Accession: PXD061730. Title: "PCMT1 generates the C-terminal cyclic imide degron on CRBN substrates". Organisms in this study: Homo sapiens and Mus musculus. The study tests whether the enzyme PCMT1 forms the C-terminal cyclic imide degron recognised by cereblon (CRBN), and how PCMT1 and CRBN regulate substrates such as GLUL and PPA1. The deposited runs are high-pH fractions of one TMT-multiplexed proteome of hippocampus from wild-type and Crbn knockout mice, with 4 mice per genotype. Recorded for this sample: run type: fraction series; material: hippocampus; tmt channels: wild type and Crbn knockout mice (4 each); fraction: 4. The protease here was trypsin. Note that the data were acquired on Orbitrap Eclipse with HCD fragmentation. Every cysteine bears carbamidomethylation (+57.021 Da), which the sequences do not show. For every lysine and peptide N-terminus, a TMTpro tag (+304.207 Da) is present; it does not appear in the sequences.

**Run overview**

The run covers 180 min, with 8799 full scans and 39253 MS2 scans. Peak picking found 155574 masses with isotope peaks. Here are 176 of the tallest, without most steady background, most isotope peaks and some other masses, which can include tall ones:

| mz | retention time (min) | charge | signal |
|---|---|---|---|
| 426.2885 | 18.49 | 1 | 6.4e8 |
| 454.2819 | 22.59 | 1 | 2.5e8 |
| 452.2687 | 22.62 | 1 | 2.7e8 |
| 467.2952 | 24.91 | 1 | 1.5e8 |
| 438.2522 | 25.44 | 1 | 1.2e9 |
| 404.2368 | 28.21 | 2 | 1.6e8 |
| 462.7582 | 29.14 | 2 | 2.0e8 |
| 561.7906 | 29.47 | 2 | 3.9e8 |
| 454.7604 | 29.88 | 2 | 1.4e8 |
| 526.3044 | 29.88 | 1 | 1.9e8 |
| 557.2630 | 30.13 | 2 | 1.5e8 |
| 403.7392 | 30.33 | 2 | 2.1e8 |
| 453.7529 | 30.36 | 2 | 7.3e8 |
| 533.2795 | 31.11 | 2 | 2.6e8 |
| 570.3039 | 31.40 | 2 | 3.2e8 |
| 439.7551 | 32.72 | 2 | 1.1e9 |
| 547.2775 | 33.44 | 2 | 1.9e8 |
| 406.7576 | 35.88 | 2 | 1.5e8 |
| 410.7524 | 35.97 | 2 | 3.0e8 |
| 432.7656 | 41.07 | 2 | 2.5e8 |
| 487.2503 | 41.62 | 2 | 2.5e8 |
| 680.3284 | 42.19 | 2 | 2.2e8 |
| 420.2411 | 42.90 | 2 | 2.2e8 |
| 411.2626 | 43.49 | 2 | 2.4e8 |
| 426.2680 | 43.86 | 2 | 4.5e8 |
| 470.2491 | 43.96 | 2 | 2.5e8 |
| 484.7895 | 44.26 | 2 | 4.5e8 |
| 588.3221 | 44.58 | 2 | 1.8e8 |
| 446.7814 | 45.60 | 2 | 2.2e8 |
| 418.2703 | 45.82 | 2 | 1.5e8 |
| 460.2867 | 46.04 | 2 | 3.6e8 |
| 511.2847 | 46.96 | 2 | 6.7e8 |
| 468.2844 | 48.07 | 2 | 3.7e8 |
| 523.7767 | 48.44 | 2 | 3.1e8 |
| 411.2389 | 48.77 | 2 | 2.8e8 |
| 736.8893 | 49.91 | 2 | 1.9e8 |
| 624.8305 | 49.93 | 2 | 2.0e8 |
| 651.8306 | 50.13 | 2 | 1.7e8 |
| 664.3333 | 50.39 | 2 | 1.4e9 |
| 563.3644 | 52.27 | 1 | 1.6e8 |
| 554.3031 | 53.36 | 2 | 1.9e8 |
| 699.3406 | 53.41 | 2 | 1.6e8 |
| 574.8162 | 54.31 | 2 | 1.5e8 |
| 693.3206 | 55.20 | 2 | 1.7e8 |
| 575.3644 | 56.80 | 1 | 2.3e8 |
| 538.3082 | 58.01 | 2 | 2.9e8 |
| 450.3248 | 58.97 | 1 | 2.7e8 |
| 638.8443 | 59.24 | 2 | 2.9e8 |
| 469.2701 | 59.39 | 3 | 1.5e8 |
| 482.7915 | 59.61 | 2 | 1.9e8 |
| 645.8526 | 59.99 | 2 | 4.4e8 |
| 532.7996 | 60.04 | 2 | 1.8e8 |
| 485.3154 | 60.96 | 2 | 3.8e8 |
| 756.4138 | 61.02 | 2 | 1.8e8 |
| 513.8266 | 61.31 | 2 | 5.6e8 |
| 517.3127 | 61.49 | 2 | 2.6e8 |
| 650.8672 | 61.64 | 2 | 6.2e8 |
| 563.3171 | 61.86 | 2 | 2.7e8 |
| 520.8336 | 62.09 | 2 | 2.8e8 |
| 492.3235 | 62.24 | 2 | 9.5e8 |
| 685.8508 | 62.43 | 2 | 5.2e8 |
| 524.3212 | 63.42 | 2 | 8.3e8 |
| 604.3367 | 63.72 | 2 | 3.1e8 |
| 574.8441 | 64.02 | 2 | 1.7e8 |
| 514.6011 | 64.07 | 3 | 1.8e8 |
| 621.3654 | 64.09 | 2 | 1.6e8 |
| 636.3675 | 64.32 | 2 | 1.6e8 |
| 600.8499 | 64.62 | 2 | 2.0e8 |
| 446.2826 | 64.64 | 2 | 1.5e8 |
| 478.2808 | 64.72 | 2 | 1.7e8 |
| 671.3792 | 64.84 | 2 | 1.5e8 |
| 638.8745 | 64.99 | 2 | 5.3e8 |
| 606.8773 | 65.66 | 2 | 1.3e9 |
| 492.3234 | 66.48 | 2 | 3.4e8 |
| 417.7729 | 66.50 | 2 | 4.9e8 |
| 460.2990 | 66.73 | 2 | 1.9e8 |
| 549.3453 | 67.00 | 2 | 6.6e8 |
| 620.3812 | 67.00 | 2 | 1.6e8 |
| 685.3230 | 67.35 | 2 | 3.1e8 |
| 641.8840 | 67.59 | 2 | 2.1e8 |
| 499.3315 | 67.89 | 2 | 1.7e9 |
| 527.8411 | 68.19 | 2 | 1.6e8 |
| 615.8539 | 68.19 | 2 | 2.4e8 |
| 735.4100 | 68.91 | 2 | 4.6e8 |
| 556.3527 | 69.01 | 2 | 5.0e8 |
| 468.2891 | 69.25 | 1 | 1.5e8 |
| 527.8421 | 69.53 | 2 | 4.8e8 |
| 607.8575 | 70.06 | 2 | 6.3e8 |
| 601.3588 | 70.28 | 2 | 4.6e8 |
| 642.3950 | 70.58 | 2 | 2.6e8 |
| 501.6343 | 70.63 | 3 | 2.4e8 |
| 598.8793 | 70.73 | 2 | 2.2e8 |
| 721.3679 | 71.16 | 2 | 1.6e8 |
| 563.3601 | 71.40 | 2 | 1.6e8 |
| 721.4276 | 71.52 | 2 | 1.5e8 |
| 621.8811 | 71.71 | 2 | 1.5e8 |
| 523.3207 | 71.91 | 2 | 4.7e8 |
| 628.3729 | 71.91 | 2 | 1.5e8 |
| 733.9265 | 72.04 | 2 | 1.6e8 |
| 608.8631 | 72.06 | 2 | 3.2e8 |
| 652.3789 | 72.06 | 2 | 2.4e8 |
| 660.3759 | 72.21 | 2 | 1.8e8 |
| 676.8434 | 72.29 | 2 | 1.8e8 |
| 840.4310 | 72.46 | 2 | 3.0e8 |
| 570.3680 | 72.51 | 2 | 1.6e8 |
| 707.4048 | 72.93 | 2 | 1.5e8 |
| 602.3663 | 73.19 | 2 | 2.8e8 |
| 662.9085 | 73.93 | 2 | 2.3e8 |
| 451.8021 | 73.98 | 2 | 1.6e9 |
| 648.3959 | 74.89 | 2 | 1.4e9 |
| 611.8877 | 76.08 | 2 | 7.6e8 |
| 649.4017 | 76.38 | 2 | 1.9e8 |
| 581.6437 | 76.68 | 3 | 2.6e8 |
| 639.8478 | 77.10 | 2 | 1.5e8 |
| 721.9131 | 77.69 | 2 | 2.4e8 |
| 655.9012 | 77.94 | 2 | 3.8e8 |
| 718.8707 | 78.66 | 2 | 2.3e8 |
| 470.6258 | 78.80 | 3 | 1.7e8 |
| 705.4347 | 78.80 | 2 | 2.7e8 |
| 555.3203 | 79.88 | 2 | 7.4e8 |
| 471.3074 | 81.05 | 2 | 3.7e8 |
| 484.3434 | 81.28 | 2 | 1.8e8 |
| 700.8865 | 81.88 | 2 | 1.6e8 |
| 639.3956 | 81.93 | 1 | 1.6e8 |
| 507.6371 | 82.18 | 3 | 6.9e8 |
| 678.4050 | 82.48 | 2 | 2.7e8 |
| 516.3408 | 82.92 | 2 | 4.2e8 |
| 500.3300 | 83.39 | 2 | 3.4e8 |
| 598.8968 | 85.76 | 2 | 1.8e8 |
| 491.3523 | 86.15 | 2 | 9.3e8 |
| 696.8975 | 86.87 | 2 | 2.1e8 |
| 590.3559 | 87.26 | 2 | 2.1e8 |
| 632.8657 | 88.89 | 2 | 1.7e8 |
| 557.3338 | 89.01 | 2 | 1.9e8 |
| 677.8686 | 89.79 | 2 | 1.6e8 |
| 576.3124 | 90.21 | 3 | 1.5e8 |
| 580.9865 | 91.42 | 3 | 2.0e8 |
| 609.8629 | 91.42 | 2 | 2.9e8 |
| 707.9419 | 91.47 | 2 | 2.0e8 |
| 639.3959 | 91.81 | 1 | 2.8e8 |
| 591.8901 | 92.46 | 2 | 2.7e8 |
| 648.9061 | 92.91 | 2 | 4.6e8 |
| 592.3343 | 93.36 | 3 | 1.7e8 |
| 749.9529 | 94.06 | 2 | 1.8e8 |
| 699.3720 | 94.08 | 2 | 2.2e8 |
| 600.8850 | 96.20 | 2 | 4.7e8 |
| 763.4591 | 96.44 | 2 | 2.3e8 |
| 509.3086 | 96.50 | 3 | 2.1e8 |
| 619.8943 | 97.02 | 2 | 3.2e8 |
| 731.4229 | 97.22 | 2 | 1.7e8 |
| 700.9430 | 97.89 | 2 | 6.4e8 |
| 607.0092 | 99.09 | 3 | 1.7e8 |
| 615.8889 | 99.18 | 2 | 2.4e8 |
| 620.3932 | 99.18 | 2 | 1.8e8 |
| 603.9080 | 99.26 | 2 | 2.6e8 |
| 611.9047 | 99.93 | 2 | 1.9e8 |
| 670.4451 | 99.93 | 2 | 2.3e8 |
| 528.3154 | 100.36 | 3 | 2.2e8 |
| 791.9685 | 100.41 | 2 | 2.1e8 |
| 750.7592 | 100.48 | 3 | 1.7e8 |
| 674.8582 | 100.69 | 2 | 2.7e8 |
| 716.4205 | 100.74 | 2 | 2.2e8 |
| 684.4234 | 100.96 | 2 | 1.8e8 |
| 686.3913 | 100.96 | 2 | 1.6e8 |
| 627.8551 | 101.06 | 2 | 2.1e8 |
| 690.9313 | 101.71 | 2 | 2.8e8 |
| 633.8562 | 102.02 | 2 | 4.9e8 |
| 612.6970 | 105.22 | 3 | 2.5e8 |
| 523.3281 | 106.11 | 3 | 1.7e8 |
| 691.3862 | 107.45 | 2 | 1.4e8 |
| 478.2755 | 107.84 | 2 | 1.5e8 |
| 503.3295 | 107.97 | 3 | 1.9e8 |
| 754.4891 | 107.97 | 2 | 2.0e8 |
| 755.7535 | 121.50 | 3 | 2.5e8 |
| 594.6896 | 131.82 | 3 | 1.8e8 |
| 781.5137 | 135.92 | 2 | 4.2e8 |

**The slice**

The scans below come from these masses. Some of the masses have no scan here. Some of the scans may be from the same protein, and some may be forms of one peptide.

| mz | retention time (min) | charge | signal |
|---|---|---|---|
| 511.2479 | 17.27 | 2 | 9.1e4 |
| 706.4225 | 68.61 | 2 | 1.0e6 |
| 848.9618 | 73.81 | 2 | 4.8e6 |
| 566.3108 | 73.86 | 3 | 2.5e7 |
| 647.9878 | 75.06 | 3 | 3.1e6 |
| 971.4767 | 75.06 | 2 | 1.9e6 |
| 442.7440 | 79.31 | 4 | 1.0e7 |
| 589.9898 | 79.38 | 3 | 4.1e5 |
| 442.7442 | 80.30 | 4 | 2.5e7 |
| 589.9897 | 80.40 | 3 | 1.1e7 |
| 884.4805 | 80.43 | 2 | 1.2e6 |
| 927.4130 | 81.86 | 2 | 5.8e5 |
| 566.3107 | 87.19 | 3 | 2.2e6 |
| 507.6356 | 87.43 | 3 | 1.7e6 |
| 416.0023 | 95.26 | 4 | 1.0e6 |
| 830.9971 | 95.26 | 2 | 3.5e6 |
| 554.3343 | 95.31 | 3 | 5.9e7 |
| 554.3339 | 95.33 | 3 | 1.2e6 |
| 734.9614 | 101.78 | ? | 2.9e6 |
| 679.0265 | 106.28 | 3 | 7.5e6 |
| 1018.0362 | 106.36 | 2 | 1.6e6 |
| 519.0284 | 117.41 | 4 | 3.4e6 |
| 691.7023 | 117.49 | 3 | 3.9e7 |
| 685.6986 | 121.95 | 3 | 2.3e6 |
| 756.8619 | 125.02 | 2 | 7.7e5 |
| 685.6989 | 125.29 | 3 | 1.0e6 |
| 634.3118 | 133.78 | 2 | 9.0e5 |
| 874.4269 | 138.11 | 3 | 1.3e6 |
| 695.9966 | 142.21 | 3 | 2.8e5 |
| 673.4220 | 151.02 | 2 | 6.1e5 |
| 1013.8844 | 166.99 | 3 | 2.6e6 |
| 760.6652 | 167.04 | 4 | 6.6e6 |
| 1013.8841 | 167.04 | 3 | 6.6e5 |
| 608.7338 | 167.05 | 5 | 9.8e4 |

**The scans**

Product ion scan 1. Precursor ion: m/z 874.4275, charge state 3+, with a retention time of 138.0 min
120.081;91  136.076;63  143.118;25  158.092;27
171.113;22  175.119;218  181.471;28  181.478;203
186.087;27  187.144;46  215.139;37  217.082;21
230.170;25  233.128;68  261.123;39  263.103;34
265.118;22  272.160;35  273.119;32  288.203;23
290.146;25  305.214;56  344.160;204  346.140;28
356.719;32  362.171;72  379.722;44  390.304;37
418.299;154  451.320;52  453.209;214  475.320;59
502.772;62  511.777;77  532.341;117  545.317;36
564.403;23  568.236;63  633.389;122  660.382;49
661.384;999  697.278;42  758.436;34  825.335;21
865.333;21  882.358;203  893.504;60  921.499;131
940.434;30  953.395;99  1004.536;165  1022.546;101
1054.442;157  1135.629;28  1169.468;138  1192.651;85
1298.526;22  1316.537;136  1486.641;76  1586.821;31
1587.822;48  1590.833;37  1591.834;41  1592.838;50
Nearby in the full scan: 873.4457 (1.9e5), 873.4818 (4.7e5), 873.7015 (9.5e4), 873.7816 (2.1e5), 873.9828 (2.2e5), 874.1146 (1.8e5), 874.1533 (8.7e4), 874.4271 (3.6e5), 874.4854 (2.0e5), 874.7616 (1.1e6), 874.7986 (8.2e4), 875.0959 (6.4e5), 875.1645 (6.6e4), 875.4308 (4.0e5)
Peak labels:
mz,ion
175.12,y1
290.15,y2
453.21,y3
568.24,y4
697.28,y5
825.34,y6
882.36,y7
953.40,y8
1054.44,y9
1169.47,y10
1316.54,y11
1486.64,y13
418.30,b1
475.32,b2
532.34,b3
661.38,b4
758.44,b5
921.50,b6
1022.55,b7
1135.63,b8
1192.65,b9
158.09,y1-NH3
273.12,y2-NH3
865.33,y7-NH3
1298.53,y11-H2O
1004.54,b7-H2O
390.30,a1
633.39,a4
893.50,a6
143.12,int LG-CO
171.11,int LG
186.09,int GQ
187.14,int TL-CO
215.14,int TL
217.08,int DT
233.13,int PY-CO
261.12,int PY
263.10,int FD
265.12,int YT
272.16,int TLG
344.16,int PYT-H2O
362.17,int PYT
120.08,imm F
136.08,imm Y
305.21,whole tag
Peptide: IGGEPYTLGLFDTAGQEDYDR
Match confidence: 99%
Other contenders: none found
Protein: Cell division control protein 42 homolog (Cdc42, P60766)

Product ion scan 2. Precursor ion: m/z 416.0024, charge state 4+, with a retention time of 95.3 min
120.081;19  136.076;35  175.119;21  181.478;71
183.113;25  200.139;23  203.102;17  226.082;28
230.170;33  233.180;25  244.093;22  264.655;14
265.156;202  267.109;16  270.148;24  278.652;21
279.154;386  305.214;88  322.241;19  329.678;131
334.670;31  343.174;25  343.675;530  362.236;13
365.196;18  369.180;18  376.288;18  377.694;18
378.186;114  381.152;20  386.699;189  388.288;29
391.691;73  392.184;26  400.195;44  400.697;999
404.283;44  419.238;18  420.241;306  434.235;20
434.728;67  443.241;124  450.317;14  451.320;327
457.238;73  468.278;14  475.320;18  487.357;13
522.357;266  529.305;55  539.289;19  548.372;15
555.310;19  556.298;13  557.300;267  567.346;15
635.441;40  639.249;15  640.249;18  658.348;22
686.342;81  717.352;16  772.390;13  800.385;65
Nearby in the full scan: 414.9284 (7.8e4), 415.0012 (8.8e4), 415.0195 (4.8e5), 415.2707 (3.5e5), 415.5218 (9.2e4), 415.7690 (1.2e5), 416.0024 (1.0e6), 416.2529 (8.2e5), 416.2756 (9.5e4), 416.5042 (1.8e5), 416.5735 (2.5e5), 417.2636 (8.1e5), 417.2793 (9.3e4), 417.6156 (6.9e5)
Peak labels:
mz,ion
451.32,y1
522.36,y2
635.44,y3
420.24,b1
557.30,b2
279.15,b2++
686.34,b3
343.68,b3++
800.39,b4
400.70,b4++
457.24,b5++
539.29,b2-H2O
270.15,b2-H2O++
334.67,b3-H2O++
391.69,b4-H2O++
392.18,b4-NH3++
529.31,a2
658.35,a3
772.39,a4
226.08,int EN-H2O
244.09,int EN
267.11,int HE
381.15,int HEN
305.21,whole tag
Peptide: DHENIIIAK
Match confidence: 99%
Other contenders: none found
Protein: Protein disulfide-isomerase (P4hb, P09103)

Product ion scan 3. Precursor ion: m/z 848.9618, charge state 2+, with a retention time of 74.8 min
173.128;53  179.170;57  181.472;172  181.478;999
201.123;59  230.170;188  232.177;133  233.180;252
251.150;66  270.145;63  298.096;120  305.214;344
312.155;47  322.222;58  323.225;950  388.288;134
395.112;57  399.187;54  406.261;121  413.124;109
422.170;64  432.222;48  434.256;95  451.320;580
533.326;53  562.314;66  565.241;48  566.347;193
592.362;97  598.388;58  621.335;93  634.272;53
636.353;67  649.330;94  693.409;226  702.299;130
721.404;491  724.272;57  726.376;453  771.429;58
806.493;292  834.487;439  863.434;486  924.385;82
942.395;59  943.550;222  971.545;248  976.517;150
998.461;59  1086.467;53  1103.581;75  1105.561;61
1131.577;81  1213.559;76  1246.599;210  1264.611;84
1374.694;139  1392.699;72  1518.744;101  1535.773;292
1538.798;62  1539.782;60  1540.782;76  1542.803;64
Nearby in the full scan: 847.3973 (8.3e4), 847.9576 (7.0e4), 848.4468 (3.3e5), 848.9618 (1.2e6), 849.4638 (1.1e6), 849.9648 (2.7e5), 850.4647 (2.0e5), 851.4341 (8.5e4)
Peak labels:
mz,ion
451.32,y1
566.35,y2
726.38,y3
863.43,y4
432.22,y4++
976.52,y5
1105.56,y6
592.36,b3
721.40,b4
834.49,b5
971.55,b6
1131.58,b7
1246.60,b8
693.41,a4
806.49,a5
943.55,a6
1103.58,a7
413.12,int HCD
305.21,whole tag
Peptide: SLSELHCDK
Match confidence: 99%
Other contenders: none found
Protein: Hemoglobin subunit beta-1 (Hbb-b1, P02088) (or a close relative)

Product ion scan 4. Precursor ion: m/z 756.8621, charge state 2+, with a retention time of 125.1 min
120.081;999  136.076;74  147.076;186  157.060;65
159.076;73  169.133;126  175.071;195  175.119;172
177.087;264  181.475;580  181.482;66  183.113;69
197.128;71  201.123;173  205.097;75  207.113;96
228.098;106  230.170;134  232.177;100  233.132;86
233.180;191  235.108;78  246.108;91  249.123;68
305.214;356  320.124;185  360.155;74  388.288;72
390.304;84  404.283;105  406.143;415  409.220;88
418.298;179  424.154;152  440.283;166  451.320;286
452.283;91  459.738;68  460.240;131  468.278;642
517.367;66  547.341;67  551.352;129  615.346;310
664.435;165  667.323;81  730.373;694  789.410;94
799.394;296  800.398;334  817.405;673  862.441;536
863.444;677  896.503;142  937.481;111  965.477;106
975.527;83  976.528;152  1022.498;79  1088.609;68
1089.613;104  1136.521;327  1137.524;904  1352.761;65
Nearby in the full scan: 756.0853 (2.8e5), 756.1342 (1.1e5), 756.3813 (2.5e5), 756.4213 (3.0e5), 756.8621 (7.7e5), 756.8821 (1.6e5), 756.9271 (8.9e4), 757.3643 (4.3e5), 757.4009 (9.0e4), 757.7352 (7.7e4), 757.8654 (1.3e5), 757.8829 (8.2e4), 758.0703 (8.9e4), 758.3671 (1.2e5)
Peak labels:
mz,ion
177.09,y2
468.28,b1
615.35,b2
730.37,b3
817.41,b4
1136.52,b7
159.08,y2-H2O
246.11,y3-H2O
799.39,b4-H2O
440.28,a1
789.41,a4
320.12,int FGD
120.08,imm F
136.08,imm Y
305.21,whole tag
Peptide: YFDSFGDLSSA
Match confidence: 99%
Other contenders: none found
Protein: Hemoglobin subunit beta-1 (Hbb-b1, P02088) (or a close relative)

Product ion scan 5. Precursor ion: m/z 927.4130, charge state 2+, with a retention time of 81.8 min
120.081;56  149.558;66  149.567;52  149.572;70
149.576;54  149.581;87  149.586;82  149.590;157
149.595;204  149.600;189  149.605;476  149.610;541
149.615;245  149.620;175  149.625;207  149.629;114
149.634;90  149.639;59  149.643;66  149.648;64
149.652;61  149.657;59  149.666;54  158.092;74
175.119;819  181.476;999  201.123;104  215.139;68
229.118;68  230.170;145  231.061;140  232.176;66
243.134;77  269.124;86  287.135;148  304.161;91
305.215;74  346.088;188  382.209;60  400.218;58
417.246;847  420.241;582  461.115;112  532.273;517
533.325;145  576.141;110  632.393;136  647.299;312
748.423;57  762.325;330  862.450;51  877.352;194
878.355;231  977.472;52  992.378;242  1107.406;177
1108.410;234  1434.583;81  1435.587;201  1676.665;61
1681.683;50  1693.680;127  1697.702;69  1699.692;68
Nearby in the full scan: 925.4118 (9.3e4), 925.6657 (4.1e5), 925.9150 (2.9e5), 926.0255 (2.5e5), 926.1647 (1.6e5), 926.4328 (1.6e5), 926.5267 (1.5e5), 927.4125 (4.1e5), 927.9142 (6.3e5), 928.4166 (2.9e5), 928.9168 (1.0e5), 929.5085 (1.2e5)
Peak labels:
mz,ion
175.12,y1
304.16,y2
417.25,y3
532.27,y4
647.30,y5
762.33,y6
877.35,y7
992.38,y8
1107.41,y9
1434.58,y12
420.24,b1
533.33,b2
632.39,b3
862.45,b5
977.47,b6
158.09,y1-NH3
287.14,y2-NH3
400.22,y3-NH3
201.12,int DL-CO
215.14,int LE-CO
229.12,int DL
231.06,int DD
243.13,int LE
346.09,int DDD
461.12,int DDDD
305.22,whole tag
1108.41,y9 iso1
Peptide: DIVDDDDDDDLER
Match confidence: 99%
Other contenders: none found
Protein: Spermatogenesis-defective protein 39 homolog (Vipas39, Q8BGQ1)

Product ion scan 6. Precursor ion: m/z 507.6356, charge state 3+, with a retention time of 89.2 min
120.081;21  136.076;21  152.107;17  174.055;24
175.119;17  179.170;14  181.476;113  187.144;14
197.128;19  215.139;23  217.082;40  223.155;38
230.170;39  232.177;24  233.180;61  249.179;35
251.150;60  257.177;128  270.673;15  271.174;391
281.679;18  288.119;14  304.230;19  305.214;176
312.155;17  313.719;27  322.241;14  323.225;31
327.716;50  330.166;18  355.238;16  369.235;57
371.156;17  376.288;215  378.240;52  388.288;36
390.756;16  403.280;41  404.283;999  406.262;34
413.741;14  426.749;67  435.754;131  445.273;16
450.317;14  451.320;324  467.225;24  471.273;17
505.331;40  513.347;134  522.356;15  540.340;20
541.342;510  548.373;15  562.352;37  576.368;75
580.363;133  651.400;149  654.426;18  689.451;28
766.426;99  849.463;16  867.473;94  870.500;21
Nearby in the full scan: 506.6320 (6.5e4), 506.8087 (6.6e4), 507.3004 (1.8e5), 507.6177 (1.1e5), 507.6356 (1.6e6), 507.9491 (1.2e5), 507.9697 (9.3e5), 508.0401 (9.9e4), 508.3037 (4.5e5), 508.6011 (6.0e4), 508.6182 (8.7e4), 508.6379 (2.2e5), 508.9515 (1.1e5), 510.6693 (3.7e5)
Peak labels:
mz,ion
451.32,y1
580.36,y2
651.40,y3
766.43,y4
867.47,y5
404.28,b1
541.34,b2
271.17,b2++
654.43,b3
327.72,b3++
378.24,b4++
870.50,b5
435.75,b5++
471.27,b6++
562.35,y2-H2O
281.68,y2-H2O++
849.46,y5-H2O
369.24,b4-H2O++
426.75,b5-H2O++
376.29,a1
513.35,a2
187.14,int LT-CO
197.13,int LT-H2O
215.14,int LT
217.08,int TD
223.16,int HL-CO
251.15,int HL
288.12,int TDA
312.16,int LTD-H2O
330.17,int LTD
467.23,int HLTD
305.21,whole tag
Peptide: VHLTDAEK
Match confidence: 99%
Other contenders: none found
Protein: Hemoglobin subunit beta-1 (Hbb-b1, P02088) (or a close relative)

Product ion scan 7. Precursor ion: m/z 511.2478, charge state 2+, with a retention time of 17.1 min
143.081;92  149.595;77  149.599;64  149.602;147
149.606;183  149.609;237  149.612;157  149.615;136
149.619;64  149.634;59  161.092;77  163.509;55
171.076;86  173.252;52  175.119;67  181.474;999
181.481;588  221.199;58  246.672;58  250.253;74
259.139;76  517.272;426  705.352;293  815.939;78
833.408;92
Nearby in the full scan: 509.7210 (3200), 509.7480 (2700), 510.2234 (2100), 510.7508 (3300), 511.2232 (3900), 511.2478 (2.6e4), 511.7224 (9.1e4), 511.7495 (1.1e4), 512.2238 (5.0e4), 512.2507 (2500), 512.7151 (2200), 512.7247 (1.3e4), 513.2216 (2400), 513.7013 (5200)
Peak labels: -
Peptide: unassigned

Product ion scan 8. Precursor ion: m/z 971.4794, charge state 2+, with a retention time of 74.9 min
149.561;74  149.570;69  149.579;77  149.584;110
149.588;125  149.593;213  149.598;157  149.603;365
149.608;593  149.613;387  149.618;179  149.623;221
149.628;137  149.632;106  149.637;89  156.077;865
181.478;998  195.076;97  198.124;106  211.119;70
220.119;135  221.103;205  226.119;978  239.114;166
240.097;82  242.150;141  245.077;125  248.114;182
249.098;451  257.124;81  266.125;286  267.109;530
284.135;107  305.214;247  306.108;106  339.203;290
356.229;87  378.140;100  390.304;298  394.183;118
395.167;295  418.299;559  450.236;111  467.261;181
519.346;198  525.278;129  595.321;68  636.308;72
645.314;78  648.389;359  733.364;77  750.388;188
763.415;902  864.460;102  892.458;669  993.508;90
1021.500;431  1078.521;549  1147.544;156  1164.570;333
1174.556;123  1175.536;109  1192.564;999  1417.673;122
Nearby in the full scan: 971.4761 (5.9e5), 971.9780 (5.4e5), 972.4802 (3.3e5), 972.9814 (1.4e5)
Peak labels:
mz,ion
156.08,y1
284.14,y2
525.28,y4
750.39,y6
418.30,b1
519.35,b2
648.39,b3
763.42,b4
892.46,b5
1021.50,b6
1078.52,b7
1192.56,b8
1417.67,b10
266.13,y2-H2O
267.11,y2-NH3
394.18,y3-H2O
395.17,y3-NH3
636.31,y5-NH3
733.36,y6-NH3
1174.56,b8-H2O
1175.54,b8-NH3
390.30,a1
864.46,a5
993.51,a6
1164.57,a8
198.12,int PQ-CO
226.12,int PQ
242.15,int QL
245.08,int ED
257.12,int QQ
339.20,int PQL
467.26,int PQLQ
595.32,int PQLQQ
305.21,whole tag
Peptide: LTEDEEGNPQLQQH
Match confidence: 99%
Other contenders: none found
Protein: Pyruvate dehydrogenase protein X component, mitochondrial (Pdhx, Q8BKZ9)

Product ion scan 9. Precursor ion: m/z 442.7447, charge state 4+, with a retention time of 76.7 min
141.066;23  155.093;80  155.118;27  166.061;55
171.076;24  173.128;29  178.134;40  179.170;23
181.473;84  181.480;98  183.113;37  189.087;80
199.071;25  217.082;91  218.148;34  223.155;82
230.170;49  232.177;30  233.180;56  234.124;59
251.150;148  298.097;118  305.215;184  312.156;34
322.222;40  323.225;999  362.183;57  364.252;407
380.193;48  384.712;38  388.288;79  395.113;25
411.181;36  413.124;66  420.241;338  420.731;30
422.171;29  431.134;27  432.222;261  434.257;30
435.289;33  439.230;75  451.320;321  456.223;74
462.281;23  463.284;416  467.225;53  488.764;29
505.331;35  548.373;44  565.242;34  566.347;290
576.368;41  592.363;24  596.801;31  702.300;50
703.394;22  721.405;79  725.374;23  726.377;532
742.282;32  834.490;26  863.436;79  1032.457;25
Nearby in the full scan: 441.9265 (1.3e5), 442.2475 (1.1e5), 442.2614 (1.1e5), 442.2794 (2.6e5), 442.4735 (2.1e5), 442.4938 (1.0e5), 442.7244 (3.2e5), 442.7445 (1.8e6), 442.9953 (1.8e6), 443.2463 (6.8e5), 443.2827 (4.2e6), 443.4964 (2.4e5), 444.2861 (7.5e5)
Compared with scan 3, this peptide measures about 71.04 Da heavier. Recurring here: scan 3's y1, y2, y3, y4 and y4++.
Peak labels:
mz,ion
451.32,y1
566.35,y2
726.38,y3
863.44,y4
432.22,y4++
488.76,y5++
596.80,y7++
463.28,b2
576.37,b3
435.29,a2
548.37,a3
362.18,int ELH-H2O
380.19,int ELH
411.18,int LHC
413.12,int HCD
467.23,int SELH
305.22,whole tag
Peptide: ASLSELHCDK
Match confidence: 99%
Other contenders: none found
Protein: Hemoglobin subunit beta-1 (Hbb-b1, P02088) (or a close relative)

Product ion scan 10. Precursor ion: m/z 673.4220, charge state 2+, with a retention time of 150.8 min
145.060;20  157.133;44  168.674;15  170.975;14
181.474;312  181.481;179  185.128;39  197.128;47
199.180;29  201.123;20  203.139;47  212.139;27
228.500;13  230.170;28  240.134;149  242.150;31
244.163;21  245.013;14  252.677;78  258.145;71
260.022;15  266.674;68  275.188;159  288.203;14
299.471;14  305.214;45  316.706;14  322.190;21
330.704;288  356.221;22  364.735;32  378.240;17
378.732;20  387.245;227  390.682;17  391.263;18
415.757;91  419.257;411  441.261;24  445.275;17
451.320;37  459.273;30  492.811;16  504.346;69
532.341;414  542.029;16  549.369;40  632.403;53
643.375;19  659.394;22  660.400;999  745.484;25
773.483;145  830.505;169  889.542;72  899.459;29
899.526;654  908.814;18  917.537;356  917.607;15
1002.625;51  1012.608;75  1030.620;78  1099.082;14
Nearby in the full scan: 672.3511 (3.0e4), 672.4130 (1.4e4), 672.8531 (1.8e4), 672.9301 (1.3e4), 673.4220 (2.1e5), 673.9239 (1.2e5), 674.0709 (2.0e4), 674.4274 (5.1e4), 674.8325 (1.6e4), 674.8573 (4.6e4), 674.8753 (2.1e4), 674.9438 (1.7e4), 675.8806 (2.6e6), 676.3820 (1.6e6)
Peak labels:
mz,ion
203.14,y2
419.26,b1
532.34,b2
660.40,b3
773.48,b4
830.51,b5
917.54,b6
1030.62,b7
185.13,y2-H2O
643.38,b3-NH3
899.53,b6-H2O
1012.61,b7-H2O
391.26,a1
504.35,a2
632.40,a3
745.48,a4
889.54,a6
1002.63,a7
145.06,int GS
201.12,int SL
240.13,int LGS-H2O
242.15,int IQ
258.15,int LGS
305.21,whole tag
Peptide: NIQLGSLIAL
Match confidence: 99%
Other contenders: none found
Protein: Pyruvate dehydrogenase protein X component, mitochondrial (Pdhx, Q8BKZ9)

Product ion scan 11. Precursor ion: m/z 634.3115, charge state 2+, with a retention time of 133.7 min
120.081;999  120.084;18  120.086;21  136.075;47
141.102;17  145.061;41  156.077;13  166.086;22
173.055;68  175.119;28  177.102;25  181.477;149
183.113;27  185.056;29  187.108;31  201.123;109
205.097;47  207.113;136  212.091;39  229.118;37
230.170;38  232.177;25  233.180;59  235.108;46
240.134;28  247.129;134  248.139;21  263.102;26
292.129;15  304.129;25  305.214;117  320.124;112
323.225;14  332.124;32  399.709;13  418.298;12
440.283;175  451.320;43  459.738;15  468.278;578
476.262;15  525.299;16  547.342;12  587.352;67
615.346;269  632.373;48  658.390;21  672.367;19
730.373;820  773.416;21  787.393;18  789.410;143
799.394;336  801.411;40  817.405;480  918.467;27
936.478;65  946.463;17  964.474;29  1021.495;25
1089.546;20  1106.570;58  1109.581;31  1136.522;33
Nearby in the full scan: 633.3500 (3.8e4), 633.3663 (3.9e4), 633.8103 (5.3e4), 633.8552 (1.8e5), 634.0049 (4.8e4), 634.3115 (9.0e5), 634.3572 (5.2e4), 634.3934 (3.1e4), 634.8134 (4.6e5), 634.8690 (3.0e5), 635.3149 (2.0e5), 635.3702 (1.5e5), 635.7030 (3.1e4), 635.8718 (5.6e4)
Compared with scan 4, this peptide measures about 245.10 Da lighter. The peaks in common include that scan's b1, b2, b3, b4 and b7.
Peak labels:
mz,ion
247.13,y2
468.28,b1
615.35,b2
730.37,b3
817.41,b4
964.47,b5
1021.50,b6
1136.52,b7
229.12,y2-H2O
799.39,b4-H2O
946.46,b5-H2O
440.28,a1
587.35,a2
789.41,a4
936.48,a5
145.06,int GD-CO
173.06,int GD
177.10,int FG-CO
205.10,int FG
207.11,int SF-CO
235.11,int SF
263.10,int FD
292.13,int SFG
320.12,int FGD
120.08,imm F
136.08,imm Y
305.21,whole tag
Peptide: YFDSFGDL
Match confidence: 99%
Other contenders: none found
Protein: Hemoglobin subunit beta-1 (Hbb-b1, P02088) (or a close relative)

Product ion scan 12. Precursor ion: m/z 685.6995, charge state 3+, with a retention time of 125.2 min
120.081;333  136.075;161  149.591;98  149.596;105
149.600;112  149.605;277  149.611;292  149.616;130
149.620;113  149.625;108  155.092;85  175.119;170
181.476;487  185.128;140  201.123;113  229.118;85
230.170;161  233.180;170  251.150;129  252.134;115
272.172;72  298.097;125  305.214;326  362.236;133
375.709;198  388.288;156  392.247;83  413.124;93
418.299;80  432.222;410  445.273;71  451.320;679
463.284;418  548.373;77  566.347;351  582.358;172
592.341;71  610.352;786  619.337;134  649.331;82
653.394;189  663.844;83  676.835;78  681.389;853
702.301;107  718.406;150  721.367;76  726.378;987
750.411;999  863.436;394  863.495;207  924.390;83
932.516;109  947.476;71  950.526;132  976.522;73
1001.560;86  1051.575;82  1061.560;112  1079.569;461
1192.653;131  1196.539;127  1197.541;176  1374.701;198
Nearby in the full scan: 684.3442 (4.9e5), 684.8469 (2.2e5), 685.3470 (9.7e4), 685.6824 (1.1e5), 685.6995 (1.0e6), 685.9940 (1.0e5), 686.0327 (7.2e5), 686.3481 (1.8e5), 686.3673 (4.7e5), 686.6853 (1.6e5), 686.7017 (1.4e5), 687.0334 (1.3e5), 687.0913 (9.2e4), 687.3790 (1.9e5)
Relative to scan 9, this peptide measures about 287.13 Da heavier. The peaks in common include scan 9's y1, y2, y3, y4 and y4++. Moved by the same mass: that scan's b2 to 750.41 (b5 here), b3 to 863.50 (b6 here).
Peak labels:
mz,ion
451.32,y1
566.35,y2
726.38,y3
863.44,y4
432.22,y4++
976.52,y5
1374.70,y9
362.24,b1
463.28,b2
610.35,b3
681.39,b4
750.41,b5
863.50,b6
950.53,b7
1079.57,b8
1192.65,b9
445.27,b2-H2O
592.34,b3-H2O
932.52,b7-H2O
1061.56,b8-H2O
582.36,a3
653.39,a4
1051.58,a8
201.12,int LS
251.15,int LH
298.10,int HC
413.12,int HCD
120.08,imm F
305.21,whole tag
Peptide: GTFAS(-18.01)LSELHCDK
Match confidence: 90%
Other contenders: none found
Protein: Hemoglobin subunit beta-1 (Hbb-b1, P02088) (or a close relative)

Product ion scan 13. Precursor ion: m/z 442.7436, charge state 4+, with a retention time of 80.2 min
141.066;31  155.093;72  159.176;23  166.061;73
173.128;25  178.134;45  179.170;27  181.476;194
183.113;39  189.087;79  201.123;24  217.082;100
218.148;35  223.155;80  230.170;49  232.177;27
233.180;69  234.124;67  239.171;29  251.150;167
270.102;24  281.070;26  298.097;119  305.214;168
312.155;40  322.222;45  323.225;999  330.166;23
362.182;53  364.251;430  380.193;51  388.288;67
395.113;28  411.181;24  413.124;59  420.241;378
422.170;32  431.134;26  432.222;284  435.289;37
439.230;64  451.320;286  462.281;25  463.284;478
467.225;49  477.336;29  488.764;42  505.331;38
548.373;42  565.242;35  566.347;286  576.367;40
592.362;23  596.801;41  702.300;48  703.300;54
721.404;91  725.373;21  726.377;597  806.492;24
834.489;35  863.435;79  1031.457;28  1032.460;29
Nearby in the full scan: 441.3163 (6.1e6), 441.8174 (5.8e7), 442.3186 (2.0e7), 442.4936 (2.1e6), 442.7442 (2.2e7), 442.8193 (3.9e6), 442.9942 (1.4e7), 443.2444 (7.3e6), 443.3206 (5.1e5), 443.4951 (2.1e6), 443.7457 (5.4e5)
The same precursor as scan 9, but 3 min later. Recurring here: that scan's b3, y1, y2, y3, y4, y4++, y5++ and y7++.
Peak labels:
mz,ion
451.32,y1
566.35,y2
726.38,y3
863.44,y4
432.22,y4++
488.76,y5++
596.80,y7++
463.28,b2
576.37,b3
435.29,a2
548.37,a3
312.16,int LSE-H2O
330.17,int LSE
362.18,int ELH-H2O
380.19,int ELH
411.18,int LHC
413.12,int HCD
467.23,int SELH
305.21,whole tag
Peptide: ASLSELHCDK
Match confidence: 99%
Other contenders: none found
Protein: Hemoglobin subunit beta-1 (Hbb-b1, P02088) (or a close relative)

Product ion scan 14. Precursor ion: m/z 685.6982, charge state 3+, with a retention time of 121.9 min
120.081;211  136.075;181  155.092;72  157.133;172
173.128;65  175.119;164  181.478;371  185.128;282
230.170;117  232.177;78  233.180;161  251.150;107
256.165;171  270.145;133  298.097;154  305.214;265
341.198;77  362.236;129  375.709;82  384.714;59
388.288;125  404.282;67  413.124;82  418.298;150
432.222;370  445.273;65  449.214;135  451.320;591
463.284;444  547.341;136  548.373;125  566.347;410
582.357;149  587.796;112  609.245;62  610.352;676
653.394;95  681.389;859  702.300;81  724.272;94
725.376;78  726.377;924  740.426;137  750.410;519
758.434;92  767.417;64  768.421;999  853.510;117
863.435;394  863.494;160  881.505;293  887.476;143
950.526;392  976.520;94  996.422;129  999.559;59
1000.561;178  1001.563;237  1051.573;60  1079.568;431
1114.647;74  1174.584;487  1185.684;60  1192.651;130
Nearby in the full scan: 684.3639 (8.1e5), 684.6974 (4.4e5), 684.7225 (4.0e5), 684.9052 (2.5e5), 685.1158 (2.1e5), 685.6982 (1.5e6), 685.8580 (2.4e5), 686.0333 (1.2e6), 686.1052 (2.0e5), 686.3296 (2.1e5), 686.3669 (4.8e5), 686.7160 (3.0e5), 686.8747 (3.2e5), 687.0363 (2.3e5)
The same precursor as scan 12, but 3 min earlier. A modification may sit on another residue here, which would move the fragments between the two sites. Shared peaks include scan 12's b8, b9, y1, y2, y3, y4, y4++ and y5.
Peak labels:
mz,ion
451.32,y1
566.35,y2
726.38,y3
863.44,y4
432.22,y4++
976.52,y5
1174.58,y7
587.80,y7++
362.24,b1
463.28,b2
610.35,b3
681.39,b4
768.42,b5
881.51,b6
950.53,b7
1079.57,b8
1192.65,b9
445.27,b2-H2O
750.41,b5-H2O
863.49,b6-H2O
582.36,a3
653.39,a4
740.43,a5
853.51,a6
1051.57,a8
251.15,int LH
270.15,int SLS(-18.01)
298.10,int HC
413.12,int HCD
449.21,int S(-18.01)ELH
120.08,imm F
305.21,whole tag
Peptide: GTFASLS(-18.01)ELHCDK
Match confidence: 80%
Other contenders: GTFASLSE(-18.01)LHCDK (confidence 10%)
Protein: Hemoglobin subunit beta-1 (Hbb-b1, P02088) (or a close relative)

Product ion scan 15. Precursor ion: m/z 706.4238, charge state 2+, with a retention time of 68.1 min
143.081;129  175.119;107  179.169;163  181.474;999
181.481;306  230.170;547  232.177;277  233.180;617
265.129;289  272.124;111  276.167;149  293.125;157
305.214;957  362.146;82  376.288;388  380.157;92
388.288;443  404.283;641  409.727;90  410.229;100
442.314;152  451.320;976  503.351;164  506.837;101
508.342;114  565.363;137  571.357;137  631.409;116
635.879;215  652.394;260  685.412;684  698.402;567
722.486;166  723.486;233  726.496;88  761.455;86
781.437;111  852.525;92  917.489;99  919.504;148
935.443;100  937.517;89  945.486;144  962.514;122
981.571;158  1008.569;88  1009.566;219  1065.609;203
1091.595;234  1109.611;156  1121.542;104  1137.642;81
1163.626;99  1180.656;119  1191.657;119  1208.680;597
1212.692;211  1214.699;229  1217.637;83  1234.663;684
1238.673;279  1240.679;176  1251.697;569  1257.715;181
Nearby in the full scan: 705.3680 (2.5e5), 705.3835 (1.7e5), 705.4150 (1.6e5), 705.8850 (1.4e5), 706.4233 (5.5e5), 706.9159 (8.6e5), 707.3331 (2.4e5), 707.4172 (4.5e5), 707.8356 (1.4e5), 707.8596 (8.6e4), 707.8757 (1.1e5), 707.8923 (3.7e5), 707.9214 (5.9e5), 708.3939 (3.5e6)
Peak labels:
mz,ion
451.32,y1
508.34,y2
565.36,y3
652.39,y4
781.44,y5
1008.57,y7
404.28,b1
503.35,b2
631.41,b3
376.29,a1
305.21,whole tag
Peptide: VVQESGGK
Match confidence: 99%
Other contenders: none found
Protein: Bromodomain-containing protein 7 (Brd7, O88665)

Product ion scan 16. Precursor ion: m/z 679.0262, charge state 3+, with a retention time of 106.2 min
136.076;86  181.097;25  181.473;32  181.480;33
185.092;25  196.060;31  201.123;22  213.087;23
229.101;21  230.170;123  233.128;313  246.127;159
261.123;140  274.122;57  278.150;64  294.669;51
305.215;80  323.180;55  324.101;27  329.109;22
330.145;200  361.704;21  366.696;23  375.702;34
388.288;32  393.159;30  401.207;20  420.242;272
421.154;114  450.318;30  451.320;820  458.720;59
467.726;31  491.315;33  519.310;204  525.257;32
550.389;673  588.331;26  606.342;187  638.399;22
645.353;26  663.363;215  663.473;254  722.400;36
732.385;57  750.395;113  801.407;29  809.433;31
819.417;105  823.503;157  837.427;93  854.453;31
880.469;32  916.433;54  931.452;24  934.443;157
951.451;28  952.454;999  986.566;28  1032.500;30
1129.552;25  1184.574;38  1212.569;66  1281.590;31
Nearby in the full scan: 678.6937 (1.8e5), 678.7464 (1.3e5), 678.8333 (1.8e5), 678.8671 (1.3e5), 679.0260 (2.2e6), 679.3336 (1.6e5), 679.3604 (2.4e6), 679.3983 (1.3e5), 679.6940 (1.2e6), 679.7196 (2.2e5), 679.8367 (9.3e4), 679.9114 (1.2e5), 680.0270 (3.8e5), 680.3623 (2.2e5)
Peak labels:
mz,ion
451.32,y1
550.39,y2
663.47,y3
823.50,y4
986.57,y5
420.24,b1
519.31,b2
606.34,b3
663.36,b4
750.40,b5
837.43,b6
952.45,b7
1212.57,b9
588.33,b3-H2O
645.35,b4-H2O
732.39,b5-H2O
819.42,b6-H2O
934.44,b7-H2O
491.32,a2
722.40,a5
809.43,a6
1184.57,a9
185.09,int DP-CO
213.09,int DP
233.13,int PY-CO
246.13,int CL-CO
261.12,int PY
274.12,int CL
324.10,int YC
421.15,int PYC
136.08,imm Y
305.22,whole tag
Peptide: DVSGSSDPYCLVK
Match confidence: 99%
Other contenders: none found
Protein: RasGAP-activating-like protein 1 (Rasal1, Q9Z268)

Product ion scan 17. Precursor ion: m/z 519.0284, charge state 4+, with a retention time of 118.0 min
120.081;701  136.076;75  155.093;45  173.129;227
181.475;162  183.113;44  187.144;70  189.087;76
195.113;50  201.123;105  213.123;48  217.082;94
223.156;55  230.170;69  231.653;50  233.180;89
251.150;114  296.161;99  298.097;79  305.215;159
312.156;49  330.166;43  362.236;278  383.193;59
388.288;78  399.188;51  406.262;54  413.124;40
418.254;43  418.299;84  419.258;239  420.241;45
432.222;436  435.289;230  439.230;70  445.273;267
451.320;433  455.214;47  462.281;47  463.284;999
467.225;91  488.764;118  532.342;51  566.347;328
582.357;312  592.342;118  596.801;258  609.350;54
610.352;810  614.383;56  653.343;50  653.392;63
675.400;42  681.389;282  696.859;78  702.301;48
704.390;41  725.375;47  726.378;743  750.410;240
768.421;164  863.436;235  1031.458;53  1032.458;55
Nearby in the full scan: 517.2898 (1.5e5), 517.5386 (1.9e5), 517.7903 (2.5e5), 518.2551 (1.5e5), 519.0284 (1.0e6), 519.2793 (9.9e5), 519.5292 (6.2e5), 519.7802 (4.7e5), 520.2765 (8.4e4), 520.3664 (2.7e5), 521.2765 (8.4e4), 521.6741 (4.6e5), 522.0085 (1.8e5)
Against scan 12, this peptide measures about 18.01 Da heavier. Shared peaks include scan 12's b2, b3, b4, y1, y2, y3, y4 and y4++. Moved by the same mass: that scan's b5 to 768.42.
Peak labels:
mz,ion
451.32,y1
566.35,y2
726.38,y3
863.44,y4
432.22,y4++
488.76,y5++
596.80,y7++
653.34,y8++
696.86,y9++
362.24,b1
463.28,b2
610.35,b3
681.39,b4
768.42,b5
445.27,b2-H2O
592.34,b3-H2O
750.41,b5-H2O
435.29,a2
582.36,a3
653.39,a4
173.13,int SL-CO
183.11,int SL-H2O
189.09,int SE-CO
201.12,int SL
217.08,int SE
223.16,int LH-CO
251.15,int LH
298.10,int HC
312.16,int LSE-H2O
330.17,int LSE
413.12,int HCD
467.23,int SELH
120.08,imm F
305.22,whole tag
Peptide: GTFASLSELHCDK
Match confidence: 99%
Other contenders: none found
Protein: Hemoglobin subunit beta-1 (Hbb-b1, P02088) (or a close relative)

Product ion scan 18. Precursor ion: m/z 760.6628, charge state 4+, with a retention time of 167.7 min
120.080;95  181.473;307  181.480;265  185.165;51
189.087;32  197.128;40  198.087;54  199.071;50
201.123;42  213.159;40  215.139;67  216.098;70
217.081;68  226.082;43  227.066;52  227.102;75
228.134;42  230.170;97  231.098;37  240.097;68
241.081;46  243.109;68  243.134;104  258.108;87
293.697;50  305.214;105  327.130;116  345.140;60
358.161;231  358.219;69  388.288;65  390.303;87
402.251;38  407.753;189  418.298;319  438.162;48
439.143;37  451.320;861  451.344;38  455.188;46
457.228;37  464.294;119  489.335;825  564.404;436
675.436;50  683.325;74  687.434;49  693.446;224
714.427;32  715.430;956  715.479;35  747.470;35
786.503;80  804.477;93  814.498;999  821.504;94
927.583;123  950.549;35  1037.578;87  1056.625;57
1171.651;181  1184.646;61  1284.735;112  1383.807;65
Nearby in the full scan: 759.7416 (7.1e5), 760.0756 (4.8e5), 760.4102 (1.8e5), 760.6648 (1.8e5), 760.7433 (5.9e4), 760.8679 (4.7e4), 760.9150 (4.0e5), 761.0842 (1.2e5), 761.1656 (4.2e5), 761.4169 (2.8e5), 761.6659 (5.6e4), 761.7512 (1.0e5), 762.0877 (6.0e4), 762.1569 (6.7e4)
Peak labels:
mz,ion
451.32,y1
564.40,y2
693.45,y3
821.50,y4
950.55,y5
1037.58,y6
1184.65,y7
418.30,b1
489.34,b2
715.43,b4
814.50,b5
927.58,b6
1056.63,b7
1171.65,b8
1284.74,b9
1383.81,b10
675.44,y3-H2O
804.48,y4-NH3
402.25,y4-H2O++
390.30,a1
687.43,a4
786.50,a5
185.17,int VL-CO
189.09,int SE-CO
198.09,int NT-H2O
199.07,int SE-H2O
213.16,int VL
215.14,int LE-CO
216.10,int NT
217.08,int SE
227.10,int PE
228.13,int VQ
231.10,int TE
240.10,int EQ-H2O
243.11,int QN
243.13,int LE
258.11,int EQ
327.13,int NTE-H2O
345.14,int NTE
358.16,int LED
457.23,int VLED
683.33,int PEVLED
120.08,imm F
305.21,whole tag
Peptide: LAPEVLEDLVQNTEFSEQELK
Match confidence: 99%
Other contenders: none found
Protein: Hippocalcin-like protein 4 (Hpcal4, Q8BGZ1)

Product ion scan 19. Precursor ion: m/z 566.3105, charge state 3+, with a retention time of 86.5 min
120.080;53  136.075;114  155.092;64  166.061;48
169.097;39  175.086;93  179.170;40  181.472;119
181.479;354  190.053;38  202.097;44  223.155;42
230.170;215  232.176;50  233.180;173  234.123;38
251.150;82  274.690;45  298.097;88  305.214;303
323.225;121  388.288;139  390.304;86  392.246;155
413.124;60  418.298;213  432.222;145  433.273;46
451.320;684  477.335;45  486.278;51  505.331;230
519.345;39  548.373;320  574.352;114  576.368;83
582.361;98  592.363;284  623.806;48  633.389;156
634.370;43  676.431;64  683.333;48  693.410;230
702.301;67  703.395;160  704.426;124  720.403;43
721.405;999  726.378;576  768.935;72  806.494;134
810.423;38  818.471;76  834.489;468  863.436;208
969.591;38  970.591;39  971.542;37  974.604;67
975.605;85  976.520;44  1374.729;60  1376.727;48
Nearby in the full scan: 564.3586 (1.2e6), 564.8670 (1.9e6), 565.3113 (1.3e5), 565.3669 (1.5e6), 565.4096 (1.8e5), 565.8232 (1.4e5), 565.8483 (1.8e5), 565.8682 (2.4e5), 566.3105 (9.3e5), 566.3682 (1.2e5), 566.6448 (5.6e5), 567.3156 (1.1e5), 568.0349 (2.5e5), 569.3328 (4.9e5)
The same neutral mass as scan 3, at another charge, but 12 min later. Recurring here: scan 3's b4, b5, b6, y1, y3, y4, y4++ and y5.
Peak labels:
mz,ion
451.32,y1
726.38,y3
863.44,y4
432.22,y4++
976.52,y5
392.25,b1
505.33,b2
592.36,b3
721.41,b4
834.49,b5
971.54,b6
486.28,b6++
623.81,b8++
574.35,b3-H2O
703.40,b4-H2O
477.34,a2
693.41,a4
806.49,a5
223.16,int LH-CO
251.15,int LH
298.10,int HC
413.12,int HCD
305.21,whole tag
Peptide: SLSELHCDK
Match confidence: 99%
Other contenders: none found
Protein: Hemoglobin subunit beta-1 (Hbb-b1, P02088) (or a close relative)

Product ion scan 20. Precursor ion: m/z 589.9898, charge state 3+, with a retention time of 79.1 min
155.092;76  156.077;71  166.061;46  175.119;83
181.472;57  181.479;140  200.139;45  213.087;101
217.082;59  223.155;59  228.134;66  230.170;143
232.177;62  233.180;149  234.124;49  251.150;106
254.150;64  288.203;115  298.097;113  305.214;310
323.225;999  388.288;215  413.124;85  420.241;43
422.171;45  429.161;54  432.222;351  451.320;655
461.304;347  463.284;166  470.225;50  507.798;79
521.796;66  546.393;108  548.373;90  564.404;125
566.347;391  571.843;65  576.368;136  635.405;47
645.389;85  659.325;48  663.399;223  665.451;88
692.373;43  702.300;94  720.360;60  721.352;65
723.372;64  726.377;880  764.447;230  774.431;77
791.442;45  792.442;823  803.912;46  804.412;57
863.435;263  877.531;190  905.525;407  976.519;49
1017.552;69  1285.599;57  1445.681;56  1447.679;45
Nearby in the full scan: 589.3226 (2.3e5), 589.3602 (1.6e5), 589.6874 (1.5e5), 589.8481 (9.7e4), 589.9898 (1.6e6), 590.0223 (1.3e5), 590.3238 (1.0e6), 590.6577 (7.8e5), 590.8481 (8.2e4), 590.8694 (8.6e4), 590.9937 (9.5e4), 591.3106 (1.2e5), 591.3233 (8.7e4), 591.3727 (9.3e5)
Same neutral mass as scan 9, in a different charge state, but 2 min later. Recurring here: that scan's b2, b3, y1, y2, y3, y4 and y4++.
Peak labels:
mz,ion
451.32,y1
566.35,y2
726.38,y3
863.44,y4
432.22,y4++
976.52,y5
463.28,b2
576.37,b3
663.40,b4
792.44,b5
905.53,b6
521.80,b7++
659.33,b9++
645.39,b4-H2O
774.43,b5-H2O
548.37,a3
635.41,a4
764.45,a5
877.53,a6
217.08,int SE
223.16,int LH-CO
251.15,int LH
298.10,int HC
413.12,int HCD
305.21,whole tag
Peptide: ASLSELHCDK
Match confidence: 99%
Other contenders: none found
Protein: Hemoglobin subunit beta-1 (Hbb-b1, P02088) (or a close relative)

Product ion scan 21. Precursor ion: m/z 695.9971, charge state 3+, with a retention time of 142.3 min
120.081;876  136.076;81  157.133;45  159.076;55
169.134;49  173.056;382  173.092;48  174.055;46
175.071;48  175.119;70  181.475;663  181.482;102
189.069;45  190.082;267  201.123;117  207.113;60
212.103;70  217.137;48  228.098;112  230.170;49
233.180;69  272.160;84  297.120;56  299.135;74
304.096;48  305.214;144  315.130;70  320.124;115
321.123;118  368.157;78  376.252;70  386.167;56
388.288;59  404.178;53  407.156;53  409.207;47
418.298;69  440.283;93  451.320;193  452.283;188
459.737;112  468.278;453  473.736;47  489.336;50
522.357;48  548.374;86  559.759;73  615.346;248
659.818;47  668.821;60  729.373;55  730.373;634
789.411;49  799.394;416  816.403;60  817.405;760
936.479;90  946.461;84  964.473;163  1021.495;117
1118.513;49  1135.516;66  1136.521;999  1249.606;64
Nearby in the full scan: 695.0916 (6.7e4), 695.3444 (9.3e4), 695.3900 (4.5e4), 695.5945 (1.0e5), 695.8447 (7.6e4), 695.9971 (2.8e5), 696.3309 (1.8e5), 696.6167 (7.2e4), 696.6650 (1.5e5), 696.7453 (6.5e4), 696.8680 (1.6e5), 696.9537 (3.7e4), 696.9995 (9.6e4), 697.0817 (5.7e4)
Compared with scan 4, the neutral mass is about 573.26 Da heavier. Recurring here: that scan's b1, b2, b3, b4 and b7.
Peak labels:
mz,ion
190.08,y2
321.12,y3
468.28,b1
615.35,b2
730.37,b3
817.41,b4
964.47,b5
1021.50,b6
1136.52,b7
1249.61,b8
173.06,y2-NH3
304.10,y3-NH3
799.39,b4-H2O
946.46,b5-H2O
1118.51,b7-H2O
440.28,a1
789.41,a4
936.48,a5
159.08,int SA
175.07,int SS
189.07,int MG
201.12,int LS
272.16,int SAI
320.12,int FGD
407.16,int DSFG
120.08,imm F
136.08,imm Y
305.21,whole tag
Peptide: YFDSFGDLSSASAIMGN
Match confidence: 99%
Other contenders: none found
Protein: Hemoglobin subunit beta-1 (Hbb-b1, P02088) (or a close relative)

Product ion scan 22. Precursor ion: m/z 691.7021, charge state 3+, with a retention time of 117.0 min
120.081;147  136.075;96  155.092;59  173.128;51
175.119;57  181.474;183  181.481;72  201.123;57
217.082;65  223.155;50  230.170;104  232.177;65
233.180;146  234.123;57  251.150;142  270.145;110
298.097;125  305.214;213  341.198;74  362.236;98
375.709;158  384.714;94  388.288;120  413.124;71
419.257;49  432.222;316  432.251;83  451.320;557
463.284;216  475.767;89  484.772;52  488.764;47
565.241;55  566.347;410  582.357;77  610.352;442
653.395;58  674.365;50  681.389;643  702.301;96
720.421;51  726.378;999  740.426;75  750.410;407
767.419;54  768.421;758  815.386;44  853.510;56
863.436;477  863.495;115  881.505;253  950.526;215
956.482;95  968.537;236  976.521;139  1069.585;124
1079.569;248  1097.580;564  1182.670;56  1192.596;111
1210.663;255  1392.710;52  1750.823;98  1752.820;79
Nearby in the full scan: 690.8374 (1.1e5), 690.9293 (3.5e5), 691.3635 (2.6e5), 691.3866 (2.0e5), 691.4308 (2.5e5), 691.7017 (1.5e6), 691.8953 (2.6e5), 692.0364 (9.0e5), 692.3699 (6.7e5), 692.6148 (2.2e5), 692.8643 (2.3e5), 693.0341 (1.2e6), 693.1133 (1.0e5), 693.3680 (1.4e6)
Same neutral mass as scan 17, in a different charge state. Recurring here: scan 17's b4, b5, y1, y2, y3, y4, y4++ and y5++.
Peak labels:
mz,ion
451.32,y1
566.35,y2
726.38,y3
863.44,y4
432.22,y4++
976.52,y5
488.76,y5++
1192.60,y7
1392.71,y9
362.24,b1
463.28,b2
610.35,b3
681.39,b4
768.42,b5
881.51,b6
968.54,b7
1097.58,b8
1210.66,b9
674.37,b10++
750.41,b5-H2O
863.50,b6-H2O
950.53,b7-H2O
1079.57,b8-H2O
582.36,a3
653.40,a4
740.43,a5
853.51,a6
1069.59,a8
1182.67,a9
173.13,int SL-CO
201.12,int SL
217.08,int SE
223.16,int LH-CO
251.15,int LH
298.10,int HC
413.12,int HCD
120.08,imm F
305.21,whole tag
Peptide: GTFASLSELHCDK
Match confidence: 99%
Other contenders: none found
Protein: Hemoglobin subunit beta-1 (Hbb-b1, P02088) (or a close relative)

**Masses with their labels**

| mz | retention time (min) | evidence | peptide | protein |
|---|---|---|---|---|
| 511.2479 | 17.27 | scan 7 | no label | - |
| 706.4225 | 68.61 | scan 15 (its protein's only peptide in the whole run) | VVQESGGK | Brd7 (rests on one peptide) |
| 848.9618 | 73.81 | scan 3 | SLSELHCDK | Hbb-b1 (or a close relative) |
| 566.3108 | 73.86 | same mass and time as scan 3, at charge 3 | SLSELHCDK | Hbb-b1 (or a close relative) |
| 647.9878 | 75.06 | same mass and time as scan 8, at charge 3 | LTEDEEGNPQLQQH | Pdhx |
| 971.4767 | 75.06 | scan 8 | LTEDEEGNPQLQQH | Pdhx |
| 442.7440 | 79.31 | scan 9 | ASLSELHCDK | Hbb-b1 (or a close relative) |
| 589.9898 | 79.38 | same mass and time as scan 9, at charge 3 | ASLSELHCDK | Hbb-b1 (or a close relative) |
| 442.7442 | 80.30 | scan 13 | ASLSELHCDK | Hbb-b1 (or a close relative) |
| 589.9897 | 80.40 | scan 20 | ASLSELHCDK | Hbb-b1 (or a close relative) |
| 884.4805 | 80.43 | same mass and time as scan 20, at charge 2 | ASLSELHCDK | Hbb-b1 (or a close relative) |
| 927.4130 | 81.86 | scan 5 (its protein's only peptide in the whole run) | DIVDDDDDDDLER | Vipas39 (rests on one peptide) |
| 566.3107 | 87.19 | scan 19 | SLSELHCDK | Hbb-b1 (or a close relative) |
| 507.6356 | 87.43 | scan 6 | VHLTDAEK | Hbb-b1 (or a close relative) |
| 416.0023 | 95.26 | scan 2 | DHENIIIAK | P4hb |
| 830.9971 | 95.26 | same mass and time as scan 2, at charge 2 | DHENIIIAK | P4hb |
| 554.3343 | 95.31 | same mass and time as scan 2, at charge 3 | DHENIIIAK | P4hb |
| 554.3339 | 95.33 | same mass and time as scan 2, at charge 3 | DHENIIIAK | P4hb |
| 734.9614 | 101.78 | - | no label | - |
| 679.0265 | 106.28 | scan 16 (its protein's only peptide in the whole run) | DVSGSSDPYCLVK | Rasal1 (rests on one peptide) |
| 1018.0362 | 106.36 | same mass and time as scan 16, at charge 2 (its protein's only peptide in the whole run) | DVSGSSDPYCLVK | Rasal1 (rests on one peptide) |
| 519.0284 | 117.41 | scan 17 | GTFASLSELHCDK | Hbb-b1 (or a close relative) |
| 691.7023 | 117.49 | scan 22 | GTFASLSELHCDK | Hbb-b1 (or a close relative) |
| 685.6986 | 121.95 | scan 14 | GTFASLS(-18.01)ELHCDK (site uncertain) | Hbb-b1 (or a close relative) |
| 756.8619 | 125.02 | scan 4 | YFDSFGDLSSA | Hbb-b1 (or a close relative) |
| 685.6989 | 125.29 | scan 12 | GTFAS(-18.01)LSELHCDK | Hbb-b1 (or a close relative) |
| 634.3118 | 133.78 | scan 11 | YFDSFGDL | Hbb-b1 (or a close relative) |
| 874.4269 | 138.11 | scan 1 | IGGEPYTLGLFDTAGQEDYDR | Cdc42 |
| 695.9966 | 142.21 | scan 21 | YFDSFGDLSSASAIMGN | Hbb-b1 (or a close relative) |
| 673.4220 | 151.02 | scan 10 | NIQLGSLIAL | Pdhx |
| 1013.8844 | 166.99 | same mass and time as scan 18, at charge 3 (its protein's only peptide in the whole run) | LAPEVLEDLVQNTEFSEQELK | Hpcal4 (rests on one peptide) |
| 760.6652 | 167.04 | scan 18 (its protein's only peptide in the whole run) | LAPEVLEDLVQNTEFSEQELK | Hpcal4 (rests on one peptide) |
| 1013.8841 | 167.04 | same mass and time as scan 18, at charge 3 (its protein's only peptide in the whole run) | LAPEVLEDLVQNTEFSEQELK | Hpcal4 (rests on one peptide) |
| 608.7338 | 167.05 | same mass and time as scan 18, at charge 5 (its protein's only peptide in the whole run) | LAPEVLEDLVQNTEFSEQELK | Hpcal4 (rests on one peptide) |

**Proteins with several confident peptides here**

- Scans 3, 4, 6, 9, 11, 12, 13, 14, 17, 19, 20, 21 and 22: 7 peptides of Hemoglobin subunit beta-1 (Hbb-b1, P02088). These scans cover residues 2-9, 42-58 and 84-96 of its 147 residues. Each could also come from a close relative.
- Scans 8 and 10: 2 peptides of Pyruvate dehydrogenase protein X component, mitochondrial (Pdhx, Q8BKZ9). These scans cover residues 121-130 and 451-464 of its 501 residues.